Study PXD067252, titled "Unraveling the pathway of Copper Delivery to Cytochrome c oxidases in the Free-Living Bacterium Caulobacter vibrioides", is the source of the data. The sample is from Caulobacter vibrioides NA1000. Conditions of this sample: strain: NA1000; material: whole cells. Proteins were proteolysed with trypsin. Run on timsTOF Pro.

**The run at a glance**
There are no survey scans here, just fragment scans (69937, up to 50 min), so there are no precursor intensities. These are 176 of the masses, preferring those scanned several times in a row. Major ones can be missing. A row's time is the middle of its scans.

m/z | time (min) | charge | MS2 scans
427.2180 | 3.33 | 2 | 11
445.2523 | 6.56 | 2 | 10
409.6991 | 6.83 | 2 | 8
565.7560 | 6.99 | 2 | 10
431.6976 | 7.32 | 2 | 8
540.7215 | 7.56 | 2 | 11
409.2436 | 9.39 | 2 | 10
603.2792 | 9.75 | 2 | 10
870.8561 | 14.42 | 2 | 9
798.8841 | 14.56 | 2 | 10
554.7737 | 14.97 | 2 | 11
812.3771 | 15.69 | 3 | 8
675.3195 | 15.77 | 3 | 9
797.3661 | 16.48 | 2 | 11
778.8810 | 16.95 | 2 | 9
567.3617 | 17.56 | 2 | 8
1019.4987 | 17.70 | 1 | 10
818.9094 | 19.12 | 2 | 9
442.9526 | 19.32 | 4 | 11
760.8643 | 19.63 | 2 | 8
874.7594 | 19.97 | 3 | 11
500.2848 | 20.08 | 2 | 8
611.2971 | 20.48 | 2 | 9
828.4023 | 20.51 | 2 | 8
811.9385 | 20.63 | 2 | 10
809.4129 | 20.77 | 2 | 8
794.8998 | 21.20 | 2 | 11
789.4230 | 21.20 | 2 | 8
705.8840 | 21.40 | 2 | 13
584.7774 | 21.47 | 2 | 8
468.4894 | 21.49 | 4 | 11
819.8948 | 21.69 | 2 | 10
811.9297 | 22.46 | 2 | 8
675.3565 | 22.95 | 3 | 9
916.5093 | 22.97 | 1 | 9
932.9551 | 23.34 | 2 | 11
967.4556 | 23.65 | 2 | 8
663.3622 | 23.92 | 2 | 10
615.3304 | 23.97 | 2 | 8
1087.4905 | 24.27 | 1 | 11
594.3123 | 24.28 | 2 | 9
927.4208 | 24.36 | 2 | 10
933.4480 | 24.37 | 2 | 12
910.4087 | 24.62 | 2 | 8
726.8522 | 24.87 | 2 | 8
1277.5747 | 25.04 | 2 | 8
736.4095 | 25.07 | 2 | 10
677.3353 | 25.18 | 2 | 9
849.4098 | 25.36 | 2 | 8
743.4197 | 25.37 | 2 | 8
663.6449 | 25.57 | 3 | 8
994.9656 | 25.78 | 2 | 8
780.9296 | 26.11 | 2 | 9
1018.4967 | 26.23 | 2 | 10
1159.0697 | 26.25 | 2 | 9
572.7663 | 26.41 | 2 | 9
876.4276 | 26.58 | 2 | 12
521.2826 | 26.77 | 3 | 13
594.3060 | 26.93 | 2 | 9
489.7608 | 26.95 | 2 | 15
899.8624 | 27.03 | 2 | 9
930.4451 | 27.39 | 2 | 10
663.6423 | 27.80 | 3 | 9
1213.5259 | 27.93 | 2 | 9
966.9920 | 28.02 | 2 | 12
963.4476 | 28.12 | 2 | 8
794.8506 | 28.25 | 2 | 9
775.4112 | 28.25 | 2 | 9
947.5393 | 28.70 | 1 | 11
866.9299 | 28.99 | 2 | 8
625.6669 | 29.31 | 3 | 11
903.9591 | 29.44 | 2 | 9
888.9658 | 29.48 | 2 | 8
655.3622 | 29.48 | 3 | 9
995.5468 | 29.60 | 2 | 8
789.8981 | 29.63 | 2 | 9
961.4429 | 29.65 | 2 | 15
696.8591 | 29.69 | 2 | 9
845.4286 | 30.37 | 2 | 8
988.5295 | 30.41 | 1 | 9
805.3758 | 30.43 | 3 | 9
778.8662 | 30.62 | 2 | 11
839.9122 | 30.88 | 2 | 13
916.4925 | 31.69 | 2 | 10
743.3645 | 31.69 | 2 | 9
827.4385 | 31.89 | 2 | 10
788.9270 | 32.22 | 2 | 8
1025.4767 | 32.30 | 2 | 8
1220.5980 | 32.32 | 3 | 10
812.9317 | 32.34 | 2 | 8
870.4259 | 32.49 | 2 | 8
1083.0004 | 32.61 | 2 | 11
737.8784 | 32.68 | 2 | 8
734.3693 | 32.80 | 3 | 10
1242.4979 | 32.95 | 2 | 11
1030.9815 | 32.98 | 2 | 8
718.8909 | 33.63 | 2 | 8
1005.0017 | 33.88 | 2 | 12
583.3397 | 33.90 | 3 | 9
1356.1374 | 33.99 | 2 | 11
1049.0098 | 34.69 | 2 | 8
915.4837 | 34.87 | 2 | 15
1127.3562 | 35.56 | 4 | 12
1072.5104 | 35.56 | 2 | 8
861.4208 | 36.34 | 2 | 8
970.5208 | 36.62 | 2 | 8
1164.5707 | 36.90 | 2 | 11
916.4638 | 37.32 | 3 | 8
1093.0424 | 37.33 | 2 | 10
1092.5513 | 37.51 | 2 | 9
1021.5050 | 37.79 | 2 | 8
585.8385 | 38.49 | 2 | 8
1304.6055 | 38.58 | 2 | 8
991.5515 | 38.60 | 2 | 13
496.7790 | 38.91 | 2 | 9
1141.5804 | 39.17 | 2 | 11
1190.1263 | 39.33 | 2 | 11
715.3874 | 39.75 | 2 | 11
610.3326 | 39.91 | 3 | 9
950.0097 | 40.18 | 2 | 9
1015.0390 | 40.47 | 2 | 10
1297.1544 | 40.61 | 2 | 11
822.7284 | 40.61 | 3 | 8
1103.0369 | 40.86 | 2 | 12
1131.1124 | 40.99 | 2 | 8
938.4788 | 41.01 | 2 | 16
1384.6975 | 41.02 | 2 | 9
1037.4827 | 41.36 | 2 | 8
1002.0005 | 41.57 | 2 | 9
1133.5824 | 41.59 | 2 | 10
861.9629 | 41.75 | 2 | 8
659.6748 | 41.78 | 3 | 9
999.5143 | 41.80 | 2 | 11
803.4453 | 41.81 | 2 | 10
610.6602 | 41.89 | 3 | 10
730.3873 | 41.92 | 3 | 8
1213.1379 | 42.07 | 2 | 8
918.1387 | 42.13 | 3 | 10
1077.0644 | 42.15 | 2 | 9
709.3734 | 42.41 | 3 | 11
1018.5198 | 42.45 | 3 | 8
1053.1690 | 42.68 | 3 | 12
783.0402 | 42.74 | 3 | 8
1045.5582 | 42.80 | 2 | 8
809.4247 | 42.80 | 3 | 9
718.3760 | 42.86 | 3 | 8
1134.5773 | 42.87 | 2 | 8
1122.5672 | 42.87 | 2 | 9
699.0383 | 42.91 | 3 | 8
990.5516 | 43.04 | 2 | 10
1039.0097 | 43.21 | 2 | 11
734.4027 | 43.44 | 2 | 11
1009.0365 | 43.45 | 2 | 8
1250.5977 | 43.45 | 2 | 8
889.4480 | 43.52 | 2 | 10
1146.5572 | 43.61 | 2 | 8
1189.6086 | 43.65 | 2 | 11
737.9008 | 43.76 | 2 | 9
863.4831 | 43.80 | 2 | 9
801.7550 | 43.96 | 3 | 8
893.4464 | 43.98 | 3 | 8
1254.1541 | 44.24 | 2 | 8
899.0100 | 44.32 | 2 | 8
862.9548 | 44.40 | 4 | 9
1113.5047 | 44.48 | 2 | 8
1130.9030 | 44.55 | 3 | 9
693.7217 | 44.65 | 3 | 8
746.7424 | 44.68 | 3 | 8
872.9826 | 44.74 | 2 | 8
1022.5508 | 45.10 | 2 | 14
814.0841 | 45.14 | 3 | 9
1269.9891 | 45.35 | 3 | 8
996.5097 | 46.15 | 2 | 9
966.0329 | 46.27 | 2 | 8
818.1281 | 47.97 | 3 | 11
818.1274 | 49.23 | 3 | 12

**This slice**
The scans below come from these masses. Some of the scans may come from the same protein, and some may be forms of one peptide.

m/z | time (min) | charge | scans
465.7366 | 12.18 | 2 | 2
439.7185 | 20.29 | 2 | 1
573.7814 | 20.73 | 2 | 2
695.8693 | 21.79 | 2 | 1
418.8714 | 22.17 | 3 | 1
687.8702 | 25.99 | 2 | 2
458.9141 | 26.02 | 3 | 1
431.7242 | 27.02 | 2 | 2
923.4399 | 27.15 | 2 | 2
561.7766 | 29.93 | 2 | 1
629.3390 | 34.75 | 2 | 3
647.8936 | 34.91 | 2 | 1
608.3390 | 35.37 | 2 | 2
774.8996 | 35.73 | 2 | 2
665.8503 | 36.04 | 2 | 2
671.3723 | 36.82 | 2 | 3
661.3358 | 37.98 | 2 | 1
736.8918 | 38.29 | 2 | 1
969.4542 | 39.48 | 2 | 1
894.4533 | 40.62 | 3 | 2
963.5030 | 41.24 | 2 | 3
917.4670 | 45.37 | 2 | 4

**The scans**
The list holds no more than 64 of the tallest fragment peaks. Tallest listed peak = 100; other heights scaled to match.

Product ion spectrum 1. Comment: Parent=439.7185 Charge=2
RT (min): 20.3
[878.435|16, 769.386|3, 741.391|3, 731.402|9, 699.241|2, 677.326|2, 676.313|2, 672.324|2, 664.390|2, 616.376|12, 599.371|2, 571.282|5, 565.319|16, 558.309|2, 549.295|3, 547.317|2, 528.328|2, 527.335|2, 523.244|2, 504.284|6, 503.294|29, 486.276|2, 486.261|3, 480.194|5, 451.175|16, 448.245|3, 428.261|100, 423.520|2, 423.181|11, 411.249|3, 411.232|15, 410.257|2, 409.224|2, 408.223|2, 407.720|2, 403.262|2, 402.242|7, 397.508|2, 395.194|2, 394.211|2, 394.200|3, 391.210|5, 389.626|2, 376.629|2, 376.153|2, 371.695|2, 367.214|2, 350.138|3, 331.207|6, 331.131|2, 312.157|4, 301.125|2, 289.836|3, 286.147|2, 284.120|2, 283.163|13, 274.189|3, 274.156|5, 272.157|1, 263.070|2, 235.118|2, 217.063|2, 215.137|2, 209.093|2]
Matches:
#1 M(ox)DLTGVAR (probable, 90%)
Protein: D-xylonolactone lactonase (xylC, Q9A9Z1)
What each peak is: 263.070 = b2; 312.157 = b3-CH4SO; 376.153 = b3; 402.242 = y4; 407.720 = prec-CH4SO(2+); 486.261 = y5-NH3; 503.294 = y5; 616.376 = y6; 731.402 = y7; 878.435 = prec

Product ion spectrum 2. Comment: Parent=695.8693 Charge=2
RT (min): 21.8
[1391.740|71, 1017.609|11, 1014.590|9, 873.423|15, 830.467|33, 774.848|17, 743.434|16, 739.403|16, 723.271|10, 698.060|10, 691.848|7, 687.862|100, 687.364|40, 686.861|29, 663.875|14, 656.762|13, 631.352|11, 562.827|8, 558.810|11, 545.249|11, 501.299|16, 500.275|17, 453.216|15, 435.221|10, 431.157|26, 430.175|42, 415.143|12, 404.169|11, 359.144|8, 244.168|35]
Matches:
#1 QM(ox)TALSIEEKPK (probable, 90%)
Protein: Glucose-1-phosphate thymidylyltransferase (CCNA_01199, A0A0H3C7C7)
What each peak is: 244.168 = y2; 359.144 = b3-H2O; 430.175 = b4-H2O; 500.275 = int IEEK; 663.875 = prec-CH4SO(2+); 686.861 = prec-H2O(2+); 687.364 = prec-H2O(2+) 13C; 743.434 = y6; 830.467 = y7; 1014.590 = y9

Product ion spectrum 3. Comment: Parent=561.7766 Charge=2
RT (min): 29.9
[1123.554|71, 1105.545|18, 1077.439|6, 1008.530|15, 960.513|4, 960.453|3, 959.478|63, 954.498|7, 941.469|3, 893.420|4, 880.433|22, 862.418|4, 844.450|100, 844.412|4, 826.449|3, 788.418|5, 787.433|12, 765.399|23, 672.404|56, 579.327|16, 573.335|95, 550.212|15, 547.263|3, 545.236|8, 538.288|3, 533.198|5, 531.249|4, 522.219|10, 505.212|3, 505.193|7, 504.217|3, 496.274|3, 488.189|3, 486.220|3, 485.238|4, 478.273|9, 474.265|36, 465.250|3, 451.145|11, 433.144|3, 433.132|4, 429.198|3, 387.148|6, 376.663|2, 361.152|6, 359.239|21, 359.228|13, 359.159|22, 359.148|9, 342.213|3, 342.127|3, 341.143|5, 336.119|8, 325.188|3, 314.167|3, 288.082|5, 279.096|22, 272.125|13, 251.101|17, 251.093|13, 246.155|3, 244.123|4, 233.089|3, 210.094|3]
Matches:
#1 YDGDVVDIAR (confident, 99%)
Protein: Glucose-1-phosphate thymidylyltransferase (CCNA_01199, A0A0H3C7C7)
What each peak is: 246.155 = y2; 251.101 = a2; 272.125 = int GDV; 279.096 = b2; 288.082 = int DGD; 314.167 = int DVV; 336.119 = b3; 342.213 = y3-NH3; 359.239 = y3; 387.148 = int DGDV; 429.198 = int DVVD; 433.132 = b4-H2O; 451.145 = b4; 474.265 = y4; 522.219 = a5; 550.212 = b5; 573.335 = y5; 672.404 = y6; 787.433 = y7; 826.449 = y8-H2O; 844.450 = y8; 941.469 = y9-H2O; 959.478 = y9

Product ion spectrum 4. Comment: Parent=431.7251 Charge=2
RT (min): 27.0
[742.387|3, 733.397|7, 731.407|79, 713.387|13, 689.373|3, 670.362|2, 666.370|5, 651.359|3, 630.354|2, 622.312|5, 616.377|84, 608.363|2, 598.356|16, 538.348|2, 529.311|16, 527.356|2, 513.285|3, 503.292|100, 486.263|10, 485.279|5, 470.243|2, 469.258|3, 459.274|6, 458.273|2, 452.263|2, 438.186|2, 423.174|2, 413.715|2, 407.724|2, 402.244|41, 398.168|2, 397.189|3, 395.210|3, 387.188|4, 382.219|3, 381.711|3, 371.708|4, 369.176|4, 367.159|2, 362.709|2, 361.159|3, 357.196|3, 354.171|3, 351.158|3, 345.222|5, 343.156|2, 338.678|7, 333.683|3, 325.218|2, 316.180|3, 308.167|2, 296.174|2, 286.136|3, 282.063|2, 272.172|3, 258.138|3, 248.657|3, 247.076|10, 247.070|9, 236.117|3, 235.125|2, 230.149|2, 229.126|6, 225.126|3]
Against scan 1, this peptide measures about 15.99 Da lighter. Shared peaks include that scan's y4, y5, y6 and y7. Moved by the same mass: that scan's b2 to 247.076.
Matches:
#1 MDLTGVAR (confident, 99%)
Protein: D-xylonolactone lactonase (xylC, Q9A9Z1)
What each peak is: 229.126 = y2-NH3; 247.076 = b2; 345.222 = y3; 357.196 = y7-H2O(2+); 387.188 = int DLTG; 402.244 = y4; 485.279 = y5-H2O; 486.263 = y5-NH3; 503.292 = y5; 598.356 = y6-H2O; 616.377 = y6; 713.387 = y7-H2O; 731.407 = y7

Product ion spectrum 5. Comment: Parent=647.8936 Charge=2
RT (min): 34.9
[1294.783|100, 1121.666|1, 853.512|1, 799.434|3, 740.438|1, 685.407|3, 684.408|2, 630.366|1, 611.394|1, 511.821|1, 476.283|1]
Matches:
#1 LLLRDELPVAR (probable, 90%)
Protein: DUF2336 domain-containing protein (CCNA_00997, A0A0H3C584)
What each peak is: 611.394 = b5; 684.408 = y6; 740.438 = b6; 799.434 = y7; 853.512 = b7; 1294.783 = prec

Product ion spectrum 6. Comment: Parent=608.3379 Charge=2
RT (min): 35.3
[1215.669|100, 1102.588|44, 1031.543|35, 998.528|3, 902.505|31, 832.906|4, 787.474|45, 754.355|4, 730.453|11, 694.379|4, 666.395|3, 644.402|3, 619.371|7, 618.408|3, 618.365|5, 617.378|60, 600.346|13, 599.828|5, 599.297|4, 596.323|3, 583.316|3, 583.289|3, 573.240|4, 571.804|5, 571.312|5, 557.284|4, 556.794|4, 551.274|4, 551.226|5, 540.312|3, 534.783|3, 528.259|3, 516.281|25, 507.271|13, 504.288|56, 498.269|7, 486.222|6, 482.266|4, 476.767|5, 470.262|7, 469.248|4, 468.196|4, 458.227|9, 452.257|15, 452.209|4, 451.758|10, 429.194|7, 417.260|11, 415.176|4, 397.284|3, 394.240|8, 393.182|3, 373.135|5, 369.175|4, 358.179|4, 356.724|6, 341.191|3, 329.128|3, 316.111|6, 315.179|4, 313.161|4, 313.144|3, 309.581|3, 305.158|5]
Matches:
#1 LAEDGLLSNKR (confident, 99%)
Protein: D-xylonolactone lactonase (xylC, Q9A9Z1)
What each peak is: 356.724 = y6-H2O(2+); 373.135 = int AEDG; 394.240 = y7(2+); 417.260 = y3; 429.194 = b4; 451.758 = y8(2+); 458.227 = a5; 486.222 = b5; 504.288 = y4; 507.271 = y9-H2O(2+); 516.281 = y9(2+); 571.312 = a6; 599.297 = b6; 599.828 = prec-NH3(2+); 600.346 = y5-NH3; 617.378 = y5; 694.379 = b7-H2O; 730.453 = y6; 787.474 = y7; 902.505 = y8; 1031.543 = y9; 1102.588 = y10; 1215.669 = prec

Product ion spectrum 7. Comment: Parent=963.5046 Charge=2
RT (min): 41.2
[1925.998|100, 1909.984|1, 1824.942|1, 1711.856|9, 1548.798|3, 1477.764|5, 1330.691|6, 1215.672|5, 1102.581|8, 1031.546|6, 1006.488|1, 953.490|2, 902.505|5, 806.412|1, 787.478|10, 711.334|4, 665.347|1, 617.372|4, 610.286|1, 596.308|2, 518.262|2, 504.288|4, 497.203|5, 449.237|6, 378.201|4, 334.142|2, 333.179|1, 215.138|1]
Relative to scan 6, this peptide measures about 710.33 Da heavier. Recurring here: scan 6's y4, y5, y7, y8, y9 and y10.
Matches:
#1 TIYAFDLAEDGLLSNKR (confident, 99%)
Protein: D-xylonolactone lactonase (xylC, Q9A9Z1)
What each peak is: 215.138 = b2; 334.142 = int AFD; 378.201 = b3; 449.237 = b4; 497.203 = int YAFD; 504.288 = y4; 596.308 = b5; 617.372 = y5; 711.334 = b6; 787.478 = y7; 806.412 = b7-H2O; 902.505 = y8; 1006.488 = b9-H2O; 1031.546 = y9; 1102.581 = y10; 1215.672 = y11; 1330.691 = y12; 1477.764 = y13; 1548.798 = y14; 1711.856 = y15; 1824.942 = y16; 1925.998 = prec

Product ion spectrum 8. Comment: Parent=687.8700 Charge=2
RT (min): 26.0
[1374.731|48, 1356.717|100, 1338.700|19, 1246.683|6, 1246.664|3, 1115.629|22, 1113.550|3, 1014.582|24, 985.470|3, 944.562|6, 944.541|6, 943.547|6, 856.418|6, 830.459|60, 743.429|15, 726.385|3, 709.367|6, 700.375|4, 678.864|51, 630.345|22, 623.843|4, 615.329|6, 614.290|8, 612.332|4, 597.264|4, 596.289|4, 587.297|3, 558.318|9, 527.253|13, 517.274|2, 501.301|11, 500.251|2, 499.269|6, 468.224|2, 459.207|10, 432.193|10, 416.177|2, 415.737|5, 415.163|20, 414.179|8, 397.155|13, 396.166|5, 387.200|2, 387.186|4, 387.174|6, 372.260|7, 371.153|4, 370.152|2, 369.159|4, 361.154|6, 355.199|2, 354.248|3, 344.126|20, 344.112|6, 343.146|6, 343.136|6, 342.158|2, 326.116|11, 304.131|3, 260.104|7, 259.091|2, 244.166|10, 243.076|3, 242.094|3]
Relative to scan 2, the neutral mass is about 16.00 Da lighter. Recurring here: that scan's y2, y6, y7 and y9.
Matches:
#1 QMTALSIEEKPK (confident, 99%)
Protein: Glucose-1-phosphate thymidylyltransferase (CCNA_01199, A0A0H3C7C7)
What each peak is: 242.094 = b2-H2O; 243.076 = b2-NH3; 244.166 = y2; 259.091 = int EE; 260.104 = b2; 304.131 = int MTA; 343.146 = b3-H2O; 344.126 = b3-NH3; 354.248 = y3-H2O; 355.199 = int EKP; 361.154 = b3; 372.260 = y3; 387.186 = int EEK; 414.179 = b4-H2O; 415.163 = b4-NH3; 415.737 = y7(2+); 432.193 = b4; 459.207 = int SIEE; 501.301 = y4; 558.318 = y10(2+); 612.332 = y5-H2O; 614.290 = b6-H2O; 615.329 = y11-NH3(2+); 623.843 = y11(2+); 630.345 = y5; 678.864 = prec-H2O(2+); 743.429 = y6; 830.459 = y7; 856.418 = b8-H2O; 943.547 = y8; 985.470 = b9-H2O; 1014.582 = y9; 1113.550 = b10-H2O; 1115.629 = y10; 1246.664 = y11; 1374.731 = prec

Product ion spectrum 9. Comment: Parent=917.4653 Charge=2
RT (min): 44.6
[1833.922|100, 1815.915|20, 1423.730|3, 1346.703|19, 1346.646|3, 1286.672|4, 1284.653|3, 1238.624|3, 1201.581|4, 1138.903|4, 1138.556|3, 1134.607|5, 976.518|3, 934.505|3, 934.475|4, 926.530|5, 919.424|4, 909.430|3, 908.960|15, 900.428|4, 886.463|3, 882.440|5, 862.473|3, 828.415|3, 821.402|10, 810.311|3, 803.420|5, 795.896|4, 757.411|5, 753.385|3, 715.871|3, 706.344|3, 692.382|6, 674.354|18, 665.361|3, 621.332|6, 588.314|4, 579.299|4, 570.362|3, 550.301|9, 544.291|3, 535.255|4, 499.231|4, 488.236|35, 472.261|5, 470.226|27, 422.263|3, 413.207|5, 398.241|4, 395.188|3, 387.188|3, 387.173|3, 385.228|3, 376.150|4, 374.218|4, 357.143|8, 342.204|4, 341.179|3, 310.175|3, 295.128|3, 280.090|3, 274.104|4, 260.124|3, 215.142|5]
Matches:
#1 LDTGTPDSLLEAAEFVR (confident, 99%)
Protein: Glucose-1-phosphate thymidylyltransferase (CCNA_01199, A0A0H3C7C7)
What each peak is: 260.124 = int TGT; 274.104 = int DTG; 387.188 = b4; 413.207 = int PDSL; 470.226 = b5-H2O; 488.236 = b5; 550.301 = y4; 621.332 = y5; 674.354 = y6-H2O; 692.382 = y6; 715.871 = y13-NH3(2+); 803.420 = y15(2+); 821.402 = y7; 900.428 = b9; 908.960 = prec-NH3(2+); 934.505 = y8; 1134.607 = y10; 1284.653 = b13; 1346.703 = y12; 1833.922 = prec

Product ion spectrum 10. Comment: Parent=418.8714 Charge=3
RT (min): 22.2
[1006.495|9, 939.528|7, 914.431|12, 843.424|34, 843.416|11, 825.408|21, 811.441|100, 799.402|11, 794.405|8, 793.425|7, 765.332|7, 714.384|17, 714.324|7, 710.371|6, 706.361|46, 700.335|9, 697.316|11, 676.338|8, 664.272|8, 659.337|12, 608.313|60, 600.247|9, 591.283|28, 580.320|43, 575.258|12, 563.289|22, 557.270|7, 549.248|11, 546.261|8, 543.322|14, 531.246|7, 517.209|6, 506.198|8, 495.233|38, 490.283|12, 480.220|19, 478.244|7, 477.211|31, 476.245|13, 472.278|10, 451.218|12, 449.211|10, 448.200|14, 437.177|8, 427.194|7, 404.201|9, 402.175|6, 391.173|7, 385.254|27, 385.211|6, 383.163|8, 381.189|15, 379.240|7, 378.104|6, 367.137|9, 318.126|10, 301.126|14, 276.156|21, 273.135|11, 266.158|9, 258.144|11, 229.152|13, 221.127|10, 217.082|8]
Matches:
#1 TFYHTDTLEK (confident, 99%)
Protein: D-xylonolactone lactonase (xylC, Q9A9Z1)
What each peak is: 221.127 = a2; 258.144 = y2-H2O; 276.156 = y2; 383.163 = b6(2+); 402.175 = int YHT; 448.200 = int FYH; 472.278 = y4-H2O; 490.283 = y4; 495.233 = y8-NH3(2+); 517.209 = int YHTD; 549.248 = b4; 706.361 = y6; 765.332 = b6; 825.408 = y7-H2O; 843.424 = y7; 1006.495 = y8

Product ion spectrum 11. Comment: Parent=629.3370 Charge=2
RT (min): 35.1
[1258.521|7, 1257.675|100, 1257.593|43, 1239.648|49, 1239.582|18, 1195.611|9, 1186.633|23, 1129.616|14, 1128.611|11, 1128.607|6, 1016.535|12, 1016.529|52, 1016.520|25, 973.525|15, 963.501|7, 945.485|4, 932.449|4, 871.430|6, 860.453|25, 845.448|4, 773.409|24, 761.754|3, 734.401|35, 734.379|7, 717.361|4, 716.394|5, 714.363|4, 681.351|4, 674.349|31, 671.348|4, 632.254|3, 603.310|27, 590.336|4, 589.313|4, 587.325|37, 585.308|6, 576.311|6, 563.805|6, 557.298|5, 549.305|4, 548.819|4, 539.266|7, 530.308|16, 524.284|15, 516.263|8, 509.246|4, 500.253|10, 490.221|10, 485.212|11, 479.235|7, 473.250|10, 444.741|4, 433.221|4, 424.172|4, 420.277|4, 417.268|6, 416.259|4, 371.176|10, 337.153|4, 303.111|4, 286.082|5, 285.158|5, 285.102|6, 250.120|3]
Matches: no peptide assigned

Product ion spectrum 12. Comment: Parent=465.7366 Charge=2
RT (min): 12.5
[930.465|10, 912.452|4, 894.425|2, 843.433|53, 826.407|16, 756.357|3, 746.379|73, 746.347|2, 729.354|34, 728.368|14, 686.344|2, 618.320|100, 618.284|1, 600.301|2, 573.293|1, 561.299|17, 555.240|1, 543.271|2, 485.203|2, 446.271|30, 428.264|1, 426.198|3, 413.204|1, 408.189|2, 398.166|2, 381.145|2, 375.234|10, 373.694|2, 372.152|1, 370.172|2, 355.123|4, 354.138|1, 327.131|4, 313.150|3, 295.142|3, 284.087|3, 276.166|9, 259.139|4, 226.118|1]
Matches:
#1 SPQGDAVTR (confident, 99%)
Protein: D-xylonolactone lactonase (xylC, Q9A9Z1)
What each peak is: 226.118 = int PQ; 259.139 = y2-NH3; 276.166 = y2; 295.142 = b3-H2O; 313.150 = b3; 370.172 = b4; 372.152 = int QGDA; 373.694 = y7(2+); 375.234 = y3; 398.166 = int PQGD; 428.264 = y4-H2O; 446.271 = y4; 485.203 = b5; 561.299 = y5; 618.320 = y6; 728.368 = y7-H2O; 729.354 = y7-NH3; 746.379 = y7; 756.357 = b8; 826.407 = y8-NH3; 843.433 = y8; 930.465 = prec

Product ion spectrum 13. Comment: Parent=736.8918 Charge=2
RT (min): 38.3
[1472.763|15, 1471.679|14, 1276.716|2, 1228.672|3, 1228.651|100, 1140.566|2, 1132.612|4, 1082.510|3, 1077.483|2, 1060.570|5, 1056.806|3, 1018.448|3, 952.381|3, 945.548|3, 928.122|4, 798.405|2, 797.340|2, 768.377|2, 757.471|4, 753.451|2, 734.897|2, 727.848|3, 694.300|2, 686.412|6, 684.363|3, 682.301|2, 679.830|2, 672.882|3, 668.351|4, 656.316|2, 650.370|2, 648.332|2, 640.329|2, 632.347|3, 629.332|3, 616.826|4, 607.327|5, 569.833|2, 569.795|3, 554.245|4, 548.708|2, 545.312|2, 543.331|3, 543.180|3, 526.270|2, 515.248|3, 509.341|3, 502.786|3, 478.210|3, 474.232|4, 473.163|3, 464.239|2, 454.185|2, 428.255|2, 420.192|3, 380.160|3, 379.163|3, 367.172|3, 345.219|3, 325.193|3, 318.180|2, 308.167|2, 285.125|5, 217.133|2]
Matches:
#1 MIPADSTALDLAVR (probable, 90%)
Protein: Uncharacterized protein (CCNA_03357, A0A0H3CD23)
What each peak is: 217.133 = a2; 345.219 = y3; 686.412 = y6; 757.471 = y7; 945.548 = y9; 1060.570 = y10; 1228.651 = y12

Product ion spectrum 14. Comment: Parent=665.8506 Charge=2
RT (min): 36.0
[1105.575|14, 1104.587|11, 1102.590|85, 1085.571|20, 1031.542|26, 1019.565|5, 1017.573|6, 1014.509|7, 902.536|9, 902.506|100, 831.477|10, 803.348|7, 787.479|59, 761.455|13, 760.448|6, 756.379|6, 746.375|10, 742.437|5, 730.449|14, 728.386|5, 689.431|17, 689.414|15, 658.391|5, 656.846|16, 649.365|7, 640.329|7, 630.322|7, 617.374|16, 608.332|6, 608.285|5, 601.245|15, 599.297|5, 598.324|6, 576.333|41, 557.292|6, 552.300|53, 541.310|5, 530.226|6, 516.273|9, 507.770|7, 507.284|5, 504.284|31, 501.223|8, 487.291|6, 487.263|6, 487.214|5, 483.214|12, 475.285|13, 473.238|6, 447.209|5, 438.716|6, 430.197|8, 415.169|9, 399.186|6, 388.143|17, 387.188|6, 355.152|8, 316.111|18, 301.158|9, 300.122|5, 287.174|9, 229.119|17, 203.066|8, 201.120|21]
Against scan 6, the neutral mass is about 115.03 Da heavier. Shared peaks include scan 6's y4, y5, y6, y7, y8, y9, y9(2+) and y10. Moved by the same mass: scan 6's b5 to 601.245 (b6 here).
Matches:
#1 DLAEDGLLSNKR (confident, 99%)
Protein: D-xylonolactone lactonase (xylC, Q9A9Z1)
What each peak is: 201.120 = a2; 229.119 = b2; 316.111 = int AED; 487.263 = y4-NH3; 504.284 = y4; 507.770 = y9-NH3(2+); 516.273 = y9(2+); 601.245 = b6; 608.332 = y11(2+); 617.374 = y5; 656.846 = prec-H2O(2+); 730.449 = y6; 787.479 = y7; 902.506 = y8; 1014.509 = y9-NH3; 1031.542 = y9; 1085.571 = y10-NH3; 1102.590 = y10

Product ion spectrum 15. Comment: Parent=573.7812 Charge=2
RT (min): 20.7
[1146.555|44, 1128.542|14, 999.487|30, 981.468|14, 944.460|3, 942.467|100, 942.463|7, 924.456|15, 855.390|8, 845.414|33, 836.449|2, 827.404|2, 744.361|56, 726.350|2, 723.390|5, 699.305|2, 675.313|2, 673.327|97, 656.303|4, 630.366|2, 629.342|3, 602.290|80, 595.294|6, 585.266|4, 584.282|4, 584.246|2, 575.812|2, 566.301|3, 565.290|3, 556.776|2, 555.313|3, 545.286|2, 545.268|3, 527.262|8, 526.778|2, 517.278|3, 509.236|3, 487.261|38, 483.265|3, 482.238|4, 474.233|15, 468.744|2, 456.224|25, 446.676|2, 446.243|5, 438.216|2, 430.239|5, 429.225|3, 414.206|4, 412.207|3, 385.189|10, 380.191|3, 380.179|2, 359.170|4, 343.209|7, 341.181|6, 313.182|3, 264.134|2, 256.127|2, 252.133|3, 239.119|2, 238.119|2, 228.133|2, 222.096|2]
Matches: no confident match

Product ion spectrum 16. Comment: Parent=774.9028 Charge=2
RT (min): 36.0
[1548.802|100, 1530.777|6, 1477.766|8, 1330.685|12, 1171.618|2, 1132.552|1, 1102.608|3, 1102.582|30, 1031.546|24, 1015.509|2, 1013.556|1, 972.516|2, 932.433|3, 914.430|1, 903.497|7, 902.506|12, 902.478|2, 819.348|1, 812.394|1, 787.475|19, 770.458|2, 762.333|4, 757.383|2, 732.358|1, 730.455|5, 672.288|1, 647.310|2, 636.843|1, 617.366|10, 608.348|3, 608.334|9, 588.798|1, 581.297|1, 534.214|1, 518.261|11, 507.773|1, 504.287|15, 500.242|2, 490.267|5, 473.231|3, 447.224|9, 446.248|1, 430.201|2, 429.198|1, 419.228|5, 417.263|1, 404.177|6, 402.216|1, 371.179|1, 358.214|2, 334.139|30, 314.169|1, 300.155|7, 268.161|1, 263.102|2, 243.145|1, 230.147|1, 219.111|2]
Relative to scan 14, the neutral mass is about 218.10 Da heavier. Recurring here: scan 14's y4, y5, y6, y7, y8, y9, y10 and y11(2+). Shifted by that mass: that scan's b2 to 447.224 (b4 here), b6 to 819.348 (b8 here).
Matches:
#1 AFDLAEDGLLSNKR (confident, 99%)
Protein: D-xylonolactone lactonase (xylC, Q9A9Z1)
What each peak is: 219.111 = b2; 243.145 = int NK; 263.102 = int FD; 300.155 = int DLA; 314.169 = int LAE; 334.139 = b3; 417.263 = y3; 419.228 = a4; 429.198 = int DLAE; 447.224 = b4; 490.267 = a5; 500.242 = b5-H2O; 504.287 = y4; 518.261 = b5; 608.334 = y11(2+); 617.366 = y5; 647.310 = b6; 730.455 = y6; 762.333 = b7; 770.458 = y7-NH3; 787.475 = y7; 819.348 = b8; 902.506 = y8; 914.430 = b9-H2O; 932.433 = b9; 1031.546 = y9; 1102.582 = y10; 1132.552 = b11; 1330.685 = y12; 1477.766 = y13; 1548.802 = prec

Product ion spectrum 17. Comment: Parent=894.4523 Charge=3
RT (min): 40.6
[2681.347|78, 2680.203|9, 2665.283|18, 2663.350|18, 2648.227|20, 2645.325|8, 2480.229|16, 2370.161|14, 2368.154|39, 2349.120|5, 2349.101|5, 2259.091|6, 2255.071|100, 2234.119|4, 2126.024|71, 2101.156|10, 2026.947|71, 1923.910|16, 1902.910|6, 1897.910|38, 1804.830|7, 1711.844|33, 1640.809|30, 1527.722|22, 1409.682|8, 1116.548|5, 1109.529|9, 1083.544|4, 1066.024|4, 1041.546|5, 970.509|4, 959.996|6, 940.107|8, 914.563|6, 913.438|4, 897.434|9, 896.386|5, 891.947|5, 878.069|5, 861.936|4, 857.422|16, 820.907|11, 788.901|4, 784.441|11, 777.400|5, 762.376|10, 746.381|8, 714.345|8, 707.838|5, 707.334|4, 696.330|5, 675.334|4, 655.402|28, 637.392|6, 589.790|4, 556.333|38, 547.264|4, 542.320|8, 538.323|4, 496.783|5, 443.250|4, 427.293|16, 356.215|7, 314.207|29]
Matches:
#1 SLLLEVEDAALNNRPNDATVDAQGR (probable, 90%)
Protein: D-xylonolactone lactonase (xylC, Q9A9Z1)
What each peak is: 314.207 = b3; 356.215 = int LLE; 427.293 = b4; 538.323 = b5-H2O; 556.333 = b5; 637.392 = b6-H2O; 655.402 = b6; 746.381 = y7; 784.441 = b7; 820.907 = y15(2+); 891.947 = y17(2+); 970.509 = b9; 1041.546 = b10; 1527.722 = y14; 1640.809 = y15; 1711.844 = y16; 1897.910 = y18; 2026.947 = y19; 2126.024 = y20; 2255.071 = y21; 2368.154 = y22; 2681.347 = prec

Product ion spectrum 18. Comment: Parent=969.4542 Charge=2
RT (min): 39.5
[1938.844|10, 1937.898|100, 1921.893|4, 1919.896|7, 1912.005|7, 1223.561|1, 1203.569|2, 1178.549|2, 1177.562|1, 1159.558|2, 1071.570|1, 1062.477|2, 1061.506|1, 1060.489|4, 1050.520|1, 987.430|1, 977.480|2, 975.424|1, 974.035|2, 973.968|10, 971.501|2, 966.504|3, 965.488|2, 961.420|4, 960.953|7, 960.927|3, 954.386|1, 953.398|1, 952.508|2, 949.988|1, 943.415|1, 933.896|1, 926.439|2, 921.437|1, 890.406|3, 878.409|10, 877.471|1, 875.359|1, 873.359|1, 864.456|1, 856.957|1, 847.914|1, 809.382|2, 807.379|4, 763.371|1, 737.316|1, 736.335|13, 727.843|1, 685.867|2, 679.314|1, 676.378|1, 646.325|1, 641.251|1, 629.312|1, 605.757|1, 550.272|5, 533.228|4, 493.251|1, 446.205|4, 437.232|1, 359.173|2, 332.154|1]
Matches:
#1 SPFNSLDEAVAAGEGGFNR (confident, 99%)
Protein: DUF2336 domain-containing protein (CCNA_00997, A0A0H3C584)
What each peak is: 332.154 = b3; 359.173 = int PFN; 446.205 = b4; 493.251 = y4; 533.228 = b5; 550.272 = y5; 646.325 = b6; 679.314 = y6; 736.335 = y7; 807.379 = y8; 873.359 = b8-NH3; 878.409 = y9; 890.406 = b8; 943.415 = b9-H2O; 960.953 = prec-NH3(2+); 961.420 = b9; 977.480 = y10; 1060.489 = b10; 1159.558 = y12-H2O; 1177.562 = y12; 1937.898 = prec

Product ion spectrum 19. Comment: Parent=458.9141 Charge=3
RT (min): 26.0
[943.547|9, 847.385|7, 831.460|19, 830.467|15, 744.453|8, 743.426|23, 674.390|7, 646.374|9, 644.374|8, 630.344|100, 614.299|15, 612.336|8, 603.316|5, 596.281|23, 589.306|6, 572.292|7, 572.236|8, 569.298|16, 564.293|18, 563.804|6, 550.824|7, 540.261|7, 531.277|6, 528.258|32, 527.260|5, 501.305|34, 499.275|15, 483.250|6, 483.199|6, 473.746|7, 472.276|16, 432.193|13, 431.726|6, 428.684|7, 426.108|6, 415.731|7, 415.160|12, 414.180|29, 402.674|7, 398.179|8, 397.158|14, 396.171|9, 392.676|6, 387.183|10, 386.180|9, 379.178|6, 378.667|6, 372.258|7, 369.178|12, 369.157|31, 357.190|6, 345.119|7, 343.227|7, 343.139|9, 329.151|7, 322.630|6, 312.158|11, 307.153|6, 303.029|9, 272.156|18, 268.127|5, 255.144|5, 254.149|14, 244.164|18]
Same neutral mass as scan 8, at another charge and at about the same time. The peaks in common include scan 8's y2, y3, y4, y5, y6, y7, y7(2+) and y8.
Matches:
#1 QMTALSIEEKPK (confident, 99%)
Protein: Glucose-1-phosphate thymidylyltransferase (CCNA_01199, A0A0H3C7C7)
What each peak is: 244.164 = y2; 343.139 = b3-H2O; 372.258 = y3; 414.180 = b4-H2O; 415.160 = b4-NH3; 415.731 = y7(2+); 432.193 = b4; 472.276 = y8(2+); 499.275 = y9-NH3(2+); 501.305 = y4; 527.260 = b5-H2O; 528.258 = b5-NH3; 612.336 = y5-H2O; 614.299 = b6-H2O; 630.344 = y5; 743.426 = y6; 830.467 = y7; 943.547 = y8

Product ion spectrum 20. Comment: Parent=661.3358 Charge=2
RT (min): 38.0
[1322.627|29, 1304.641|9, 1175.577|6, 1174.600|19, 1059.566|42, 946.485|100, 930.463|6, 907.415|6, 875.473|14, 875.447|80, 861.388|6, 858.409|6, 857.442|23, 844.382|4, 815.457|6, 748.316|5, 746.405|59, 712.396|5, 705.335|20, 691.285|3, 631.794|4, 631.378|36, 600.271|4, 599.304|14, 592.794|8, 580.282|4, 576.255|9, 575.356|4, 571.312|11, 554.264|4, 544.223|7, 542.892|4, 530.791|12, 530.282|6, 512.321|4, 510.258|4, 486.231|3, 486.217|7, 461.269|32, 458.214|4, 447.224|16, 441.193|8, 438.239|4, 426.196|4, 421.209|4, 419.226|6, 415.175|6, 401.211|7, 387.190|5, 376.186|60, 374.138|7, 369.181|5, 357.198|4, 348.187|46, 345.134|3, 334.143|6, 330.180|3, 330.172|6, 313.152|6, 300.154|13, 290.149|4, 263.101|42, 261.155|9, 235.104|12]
Matches:
#1 FDLAEDGLLSNK (confident, 99%)
Protein: D-xylonolactone lactonase (xylC, Q9A9Z1)
What each peak is: 235.104 = a2; 261.155 = y2; 263.101 = b2; 300.154 = int DLA; 330.180 = y3-H2O; 348.187 = y3; 376.186 = b3; 419.226 = a4; 447.224 = b4; 461.269 = y4; 530.282 = y10(2+); 576.255 = b5; 631.378 = y6; 691.285 = b6; 746.405 = y7; 748.316 = b7; 857.442 = y8-H2O; 858.409 = y8-NH3; 861.388 = b8; 875.447 = y8; 946.485 = y9; 1059.566 = y10; 1174.600 = y11; 1175.577 = b11

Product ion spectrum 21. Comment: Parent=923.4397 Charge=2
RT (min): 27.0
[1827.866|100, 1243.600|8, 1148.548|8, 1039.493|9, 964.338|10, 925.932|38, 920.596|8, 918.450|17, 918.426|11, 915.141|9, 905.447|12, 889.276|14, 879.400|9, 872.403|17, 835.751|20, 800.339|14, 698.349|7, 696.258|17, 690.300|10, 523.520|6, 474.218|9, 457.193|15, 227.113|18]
Matches:
#1 MSEAALTPAFEEPEAPR (possible, 60%)
Protein: DUF2336 domain-containing protein (CCNA_00997, A0A0H3C584), if the peptide is right
What each peak is: 698.349 = y6; 872.403 = b9; 1148.548 = b11; 1243.600 = y11

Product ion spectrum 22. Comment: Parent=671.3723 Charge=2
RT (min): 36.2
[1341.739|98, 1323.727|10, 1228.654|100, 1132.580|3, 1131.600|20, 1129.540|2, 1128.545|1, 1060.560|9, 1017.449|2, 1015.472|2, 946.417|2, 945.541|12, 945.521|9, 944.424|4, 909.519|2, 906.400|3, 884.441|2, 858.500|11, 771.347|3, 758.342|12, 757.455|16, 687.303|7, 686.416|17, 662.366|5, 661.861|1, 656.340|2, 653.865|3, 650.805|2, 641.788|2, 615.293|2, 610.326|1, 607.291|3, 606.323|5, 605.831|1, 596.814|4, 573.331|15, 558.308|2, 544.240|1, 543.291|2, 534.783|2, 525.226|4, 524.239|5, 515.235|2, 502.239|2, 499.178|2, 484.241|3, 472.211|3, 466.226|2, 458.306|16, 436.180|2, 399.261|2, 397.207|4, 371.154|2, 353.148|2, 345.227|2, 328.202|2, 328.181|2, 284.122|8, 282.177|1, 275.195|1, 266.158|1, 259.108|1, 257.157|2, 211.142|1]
Against scan 13, the neutral mass is about 131.04 Da lighter. Shared peaks include that scan's y3, y6, y7, y9, y10 and y12.
Matches:
#1 IPADSTALDLAVR (confident, 99%)
Protein: Uncharacterized protein (CCNA_03357, A0A0H3CD23)
What each peak is: 211.142 = b2; 257.157 = y2-NH3; 282.177 = b3; 284.122 = int PAD; 328.202 = y3-NH3; 345.227 = y3; 371.154 = int PADS; 397.207 = b4; 458.306 = y4; 466.226 = b5-H2O; 484.241 = b5; 573.331 = y5; 605.831 = y12-H2O(2+); 606.323 = y12-NH3(2+); 662.366 = prec-H2O(2+); 686.416 = y6; 757.455 = y7; 858.500 = y8; 884.441 = b9; 945.541 = y9; 1060.560 = y10; 1131.600 = y11; 1228.654 = y12; 1341.739 = prec

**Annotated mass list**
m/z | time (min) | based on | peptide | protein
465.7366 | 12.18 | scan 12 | SPQGDAVTR | xylC
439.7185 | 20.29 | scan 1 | M(ox)DLTGVAR | xylC
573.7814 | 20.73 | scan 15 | unknown | -
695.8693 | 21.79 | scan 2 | QM(ox)TALSIEEKPK | Glucose-1-phosphate thymidylyltransferase (A0A0H3C7C7)
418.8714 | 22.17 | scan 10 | TFYHTDTLEK | xylC
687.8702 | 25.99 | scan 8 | QMTALSIEEKPK | Glucose-1-phosphate thymidylyltransferase (A0A0H3C7C7)
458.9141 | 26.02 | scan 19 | QMTALSIEEKPK | Glucose-1-phosphate thymidylyltransferase (A0A0H3C7C7)
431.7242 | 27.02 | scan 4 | MDLTGVAR | xylC
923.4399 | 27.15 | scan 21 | MSEAALTPAFEEPEAPR (uncertain) | DUF2336 domain-containing protein (A0A0H3C584), if the peptide is right
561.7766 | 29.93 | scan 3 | YDGDVVDIAR | Glucose-1-phosphate thymidylyltransferase (A0A0H3C7C7)
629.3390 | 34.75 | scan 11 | unknown | -
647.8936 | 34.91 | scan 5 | LLLRDELPVAR | DUF2336 domain-containing protein (A0A0H3C584)
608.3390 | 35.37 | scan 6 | LAEDGLLSNKR | xylC
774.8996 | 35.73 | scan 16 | AFDLAEDGLLSNKR | xylC
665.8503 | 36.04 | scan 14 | DLAEDGLLSNKR | xylC
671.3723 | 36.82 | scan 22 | IPADSTALDLAVR | Uncharacterized protein (A0A0H3CD23)
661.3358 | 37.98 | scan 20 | FDLAEDGLLSNK | xylC
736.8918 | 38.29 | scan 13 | MIPADSTALDLAVR | Uncharacterized protein (A0A0H3CD23)
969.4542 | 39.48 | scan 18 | SPFNSLDEAVAAGEGGFNR | DUF2336 domain-containing protein (A0A0H3C584)
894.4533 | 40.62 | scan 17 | SLLLEVEDAALNNRPNDATVDAQGR | xylC
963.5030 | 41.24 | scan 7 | TIYAFDLAEDGLLSNKR | xylC
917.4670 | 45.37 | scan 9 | LDTGTPDSLLEAAEFVR | Glucose-1-phosphate thymidylyltransferase (A0A0H3C7C7)

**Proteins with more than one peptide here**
- Scans 1, 4, 6, 7, 10, 12, 14, 16, 17 and 20: 9 peptides of D-xylonolactone lactonase (xylC, Q9A9Z1). These scans cover residues 85-109, 129-136, 155-181 and 219-227 of its 289 residues.
- Scans 2, 3, 8, 9 and 19: 3 peptides of Glucose-1-phosphate thymidylyltransferase (CCNA_01199, A0A0H3C7C7). These scans cover residues 151-162, 176-185 and 222-238 of its 289 residues.
- Scans 5 and 18: 2 peptides of DUF2336 domain-containing protein (CCNA_00997, A0A0H3C584). These scans cover residues 85-95 and 258-276 of its 407 residues. Scan 21 may belong here too.
- Scans 13 and 22: 2 peptides of Uncharacterized protein (CCNA_03357, A0A0H3CD23). These scans cover residues 1-14 of its 127 residues.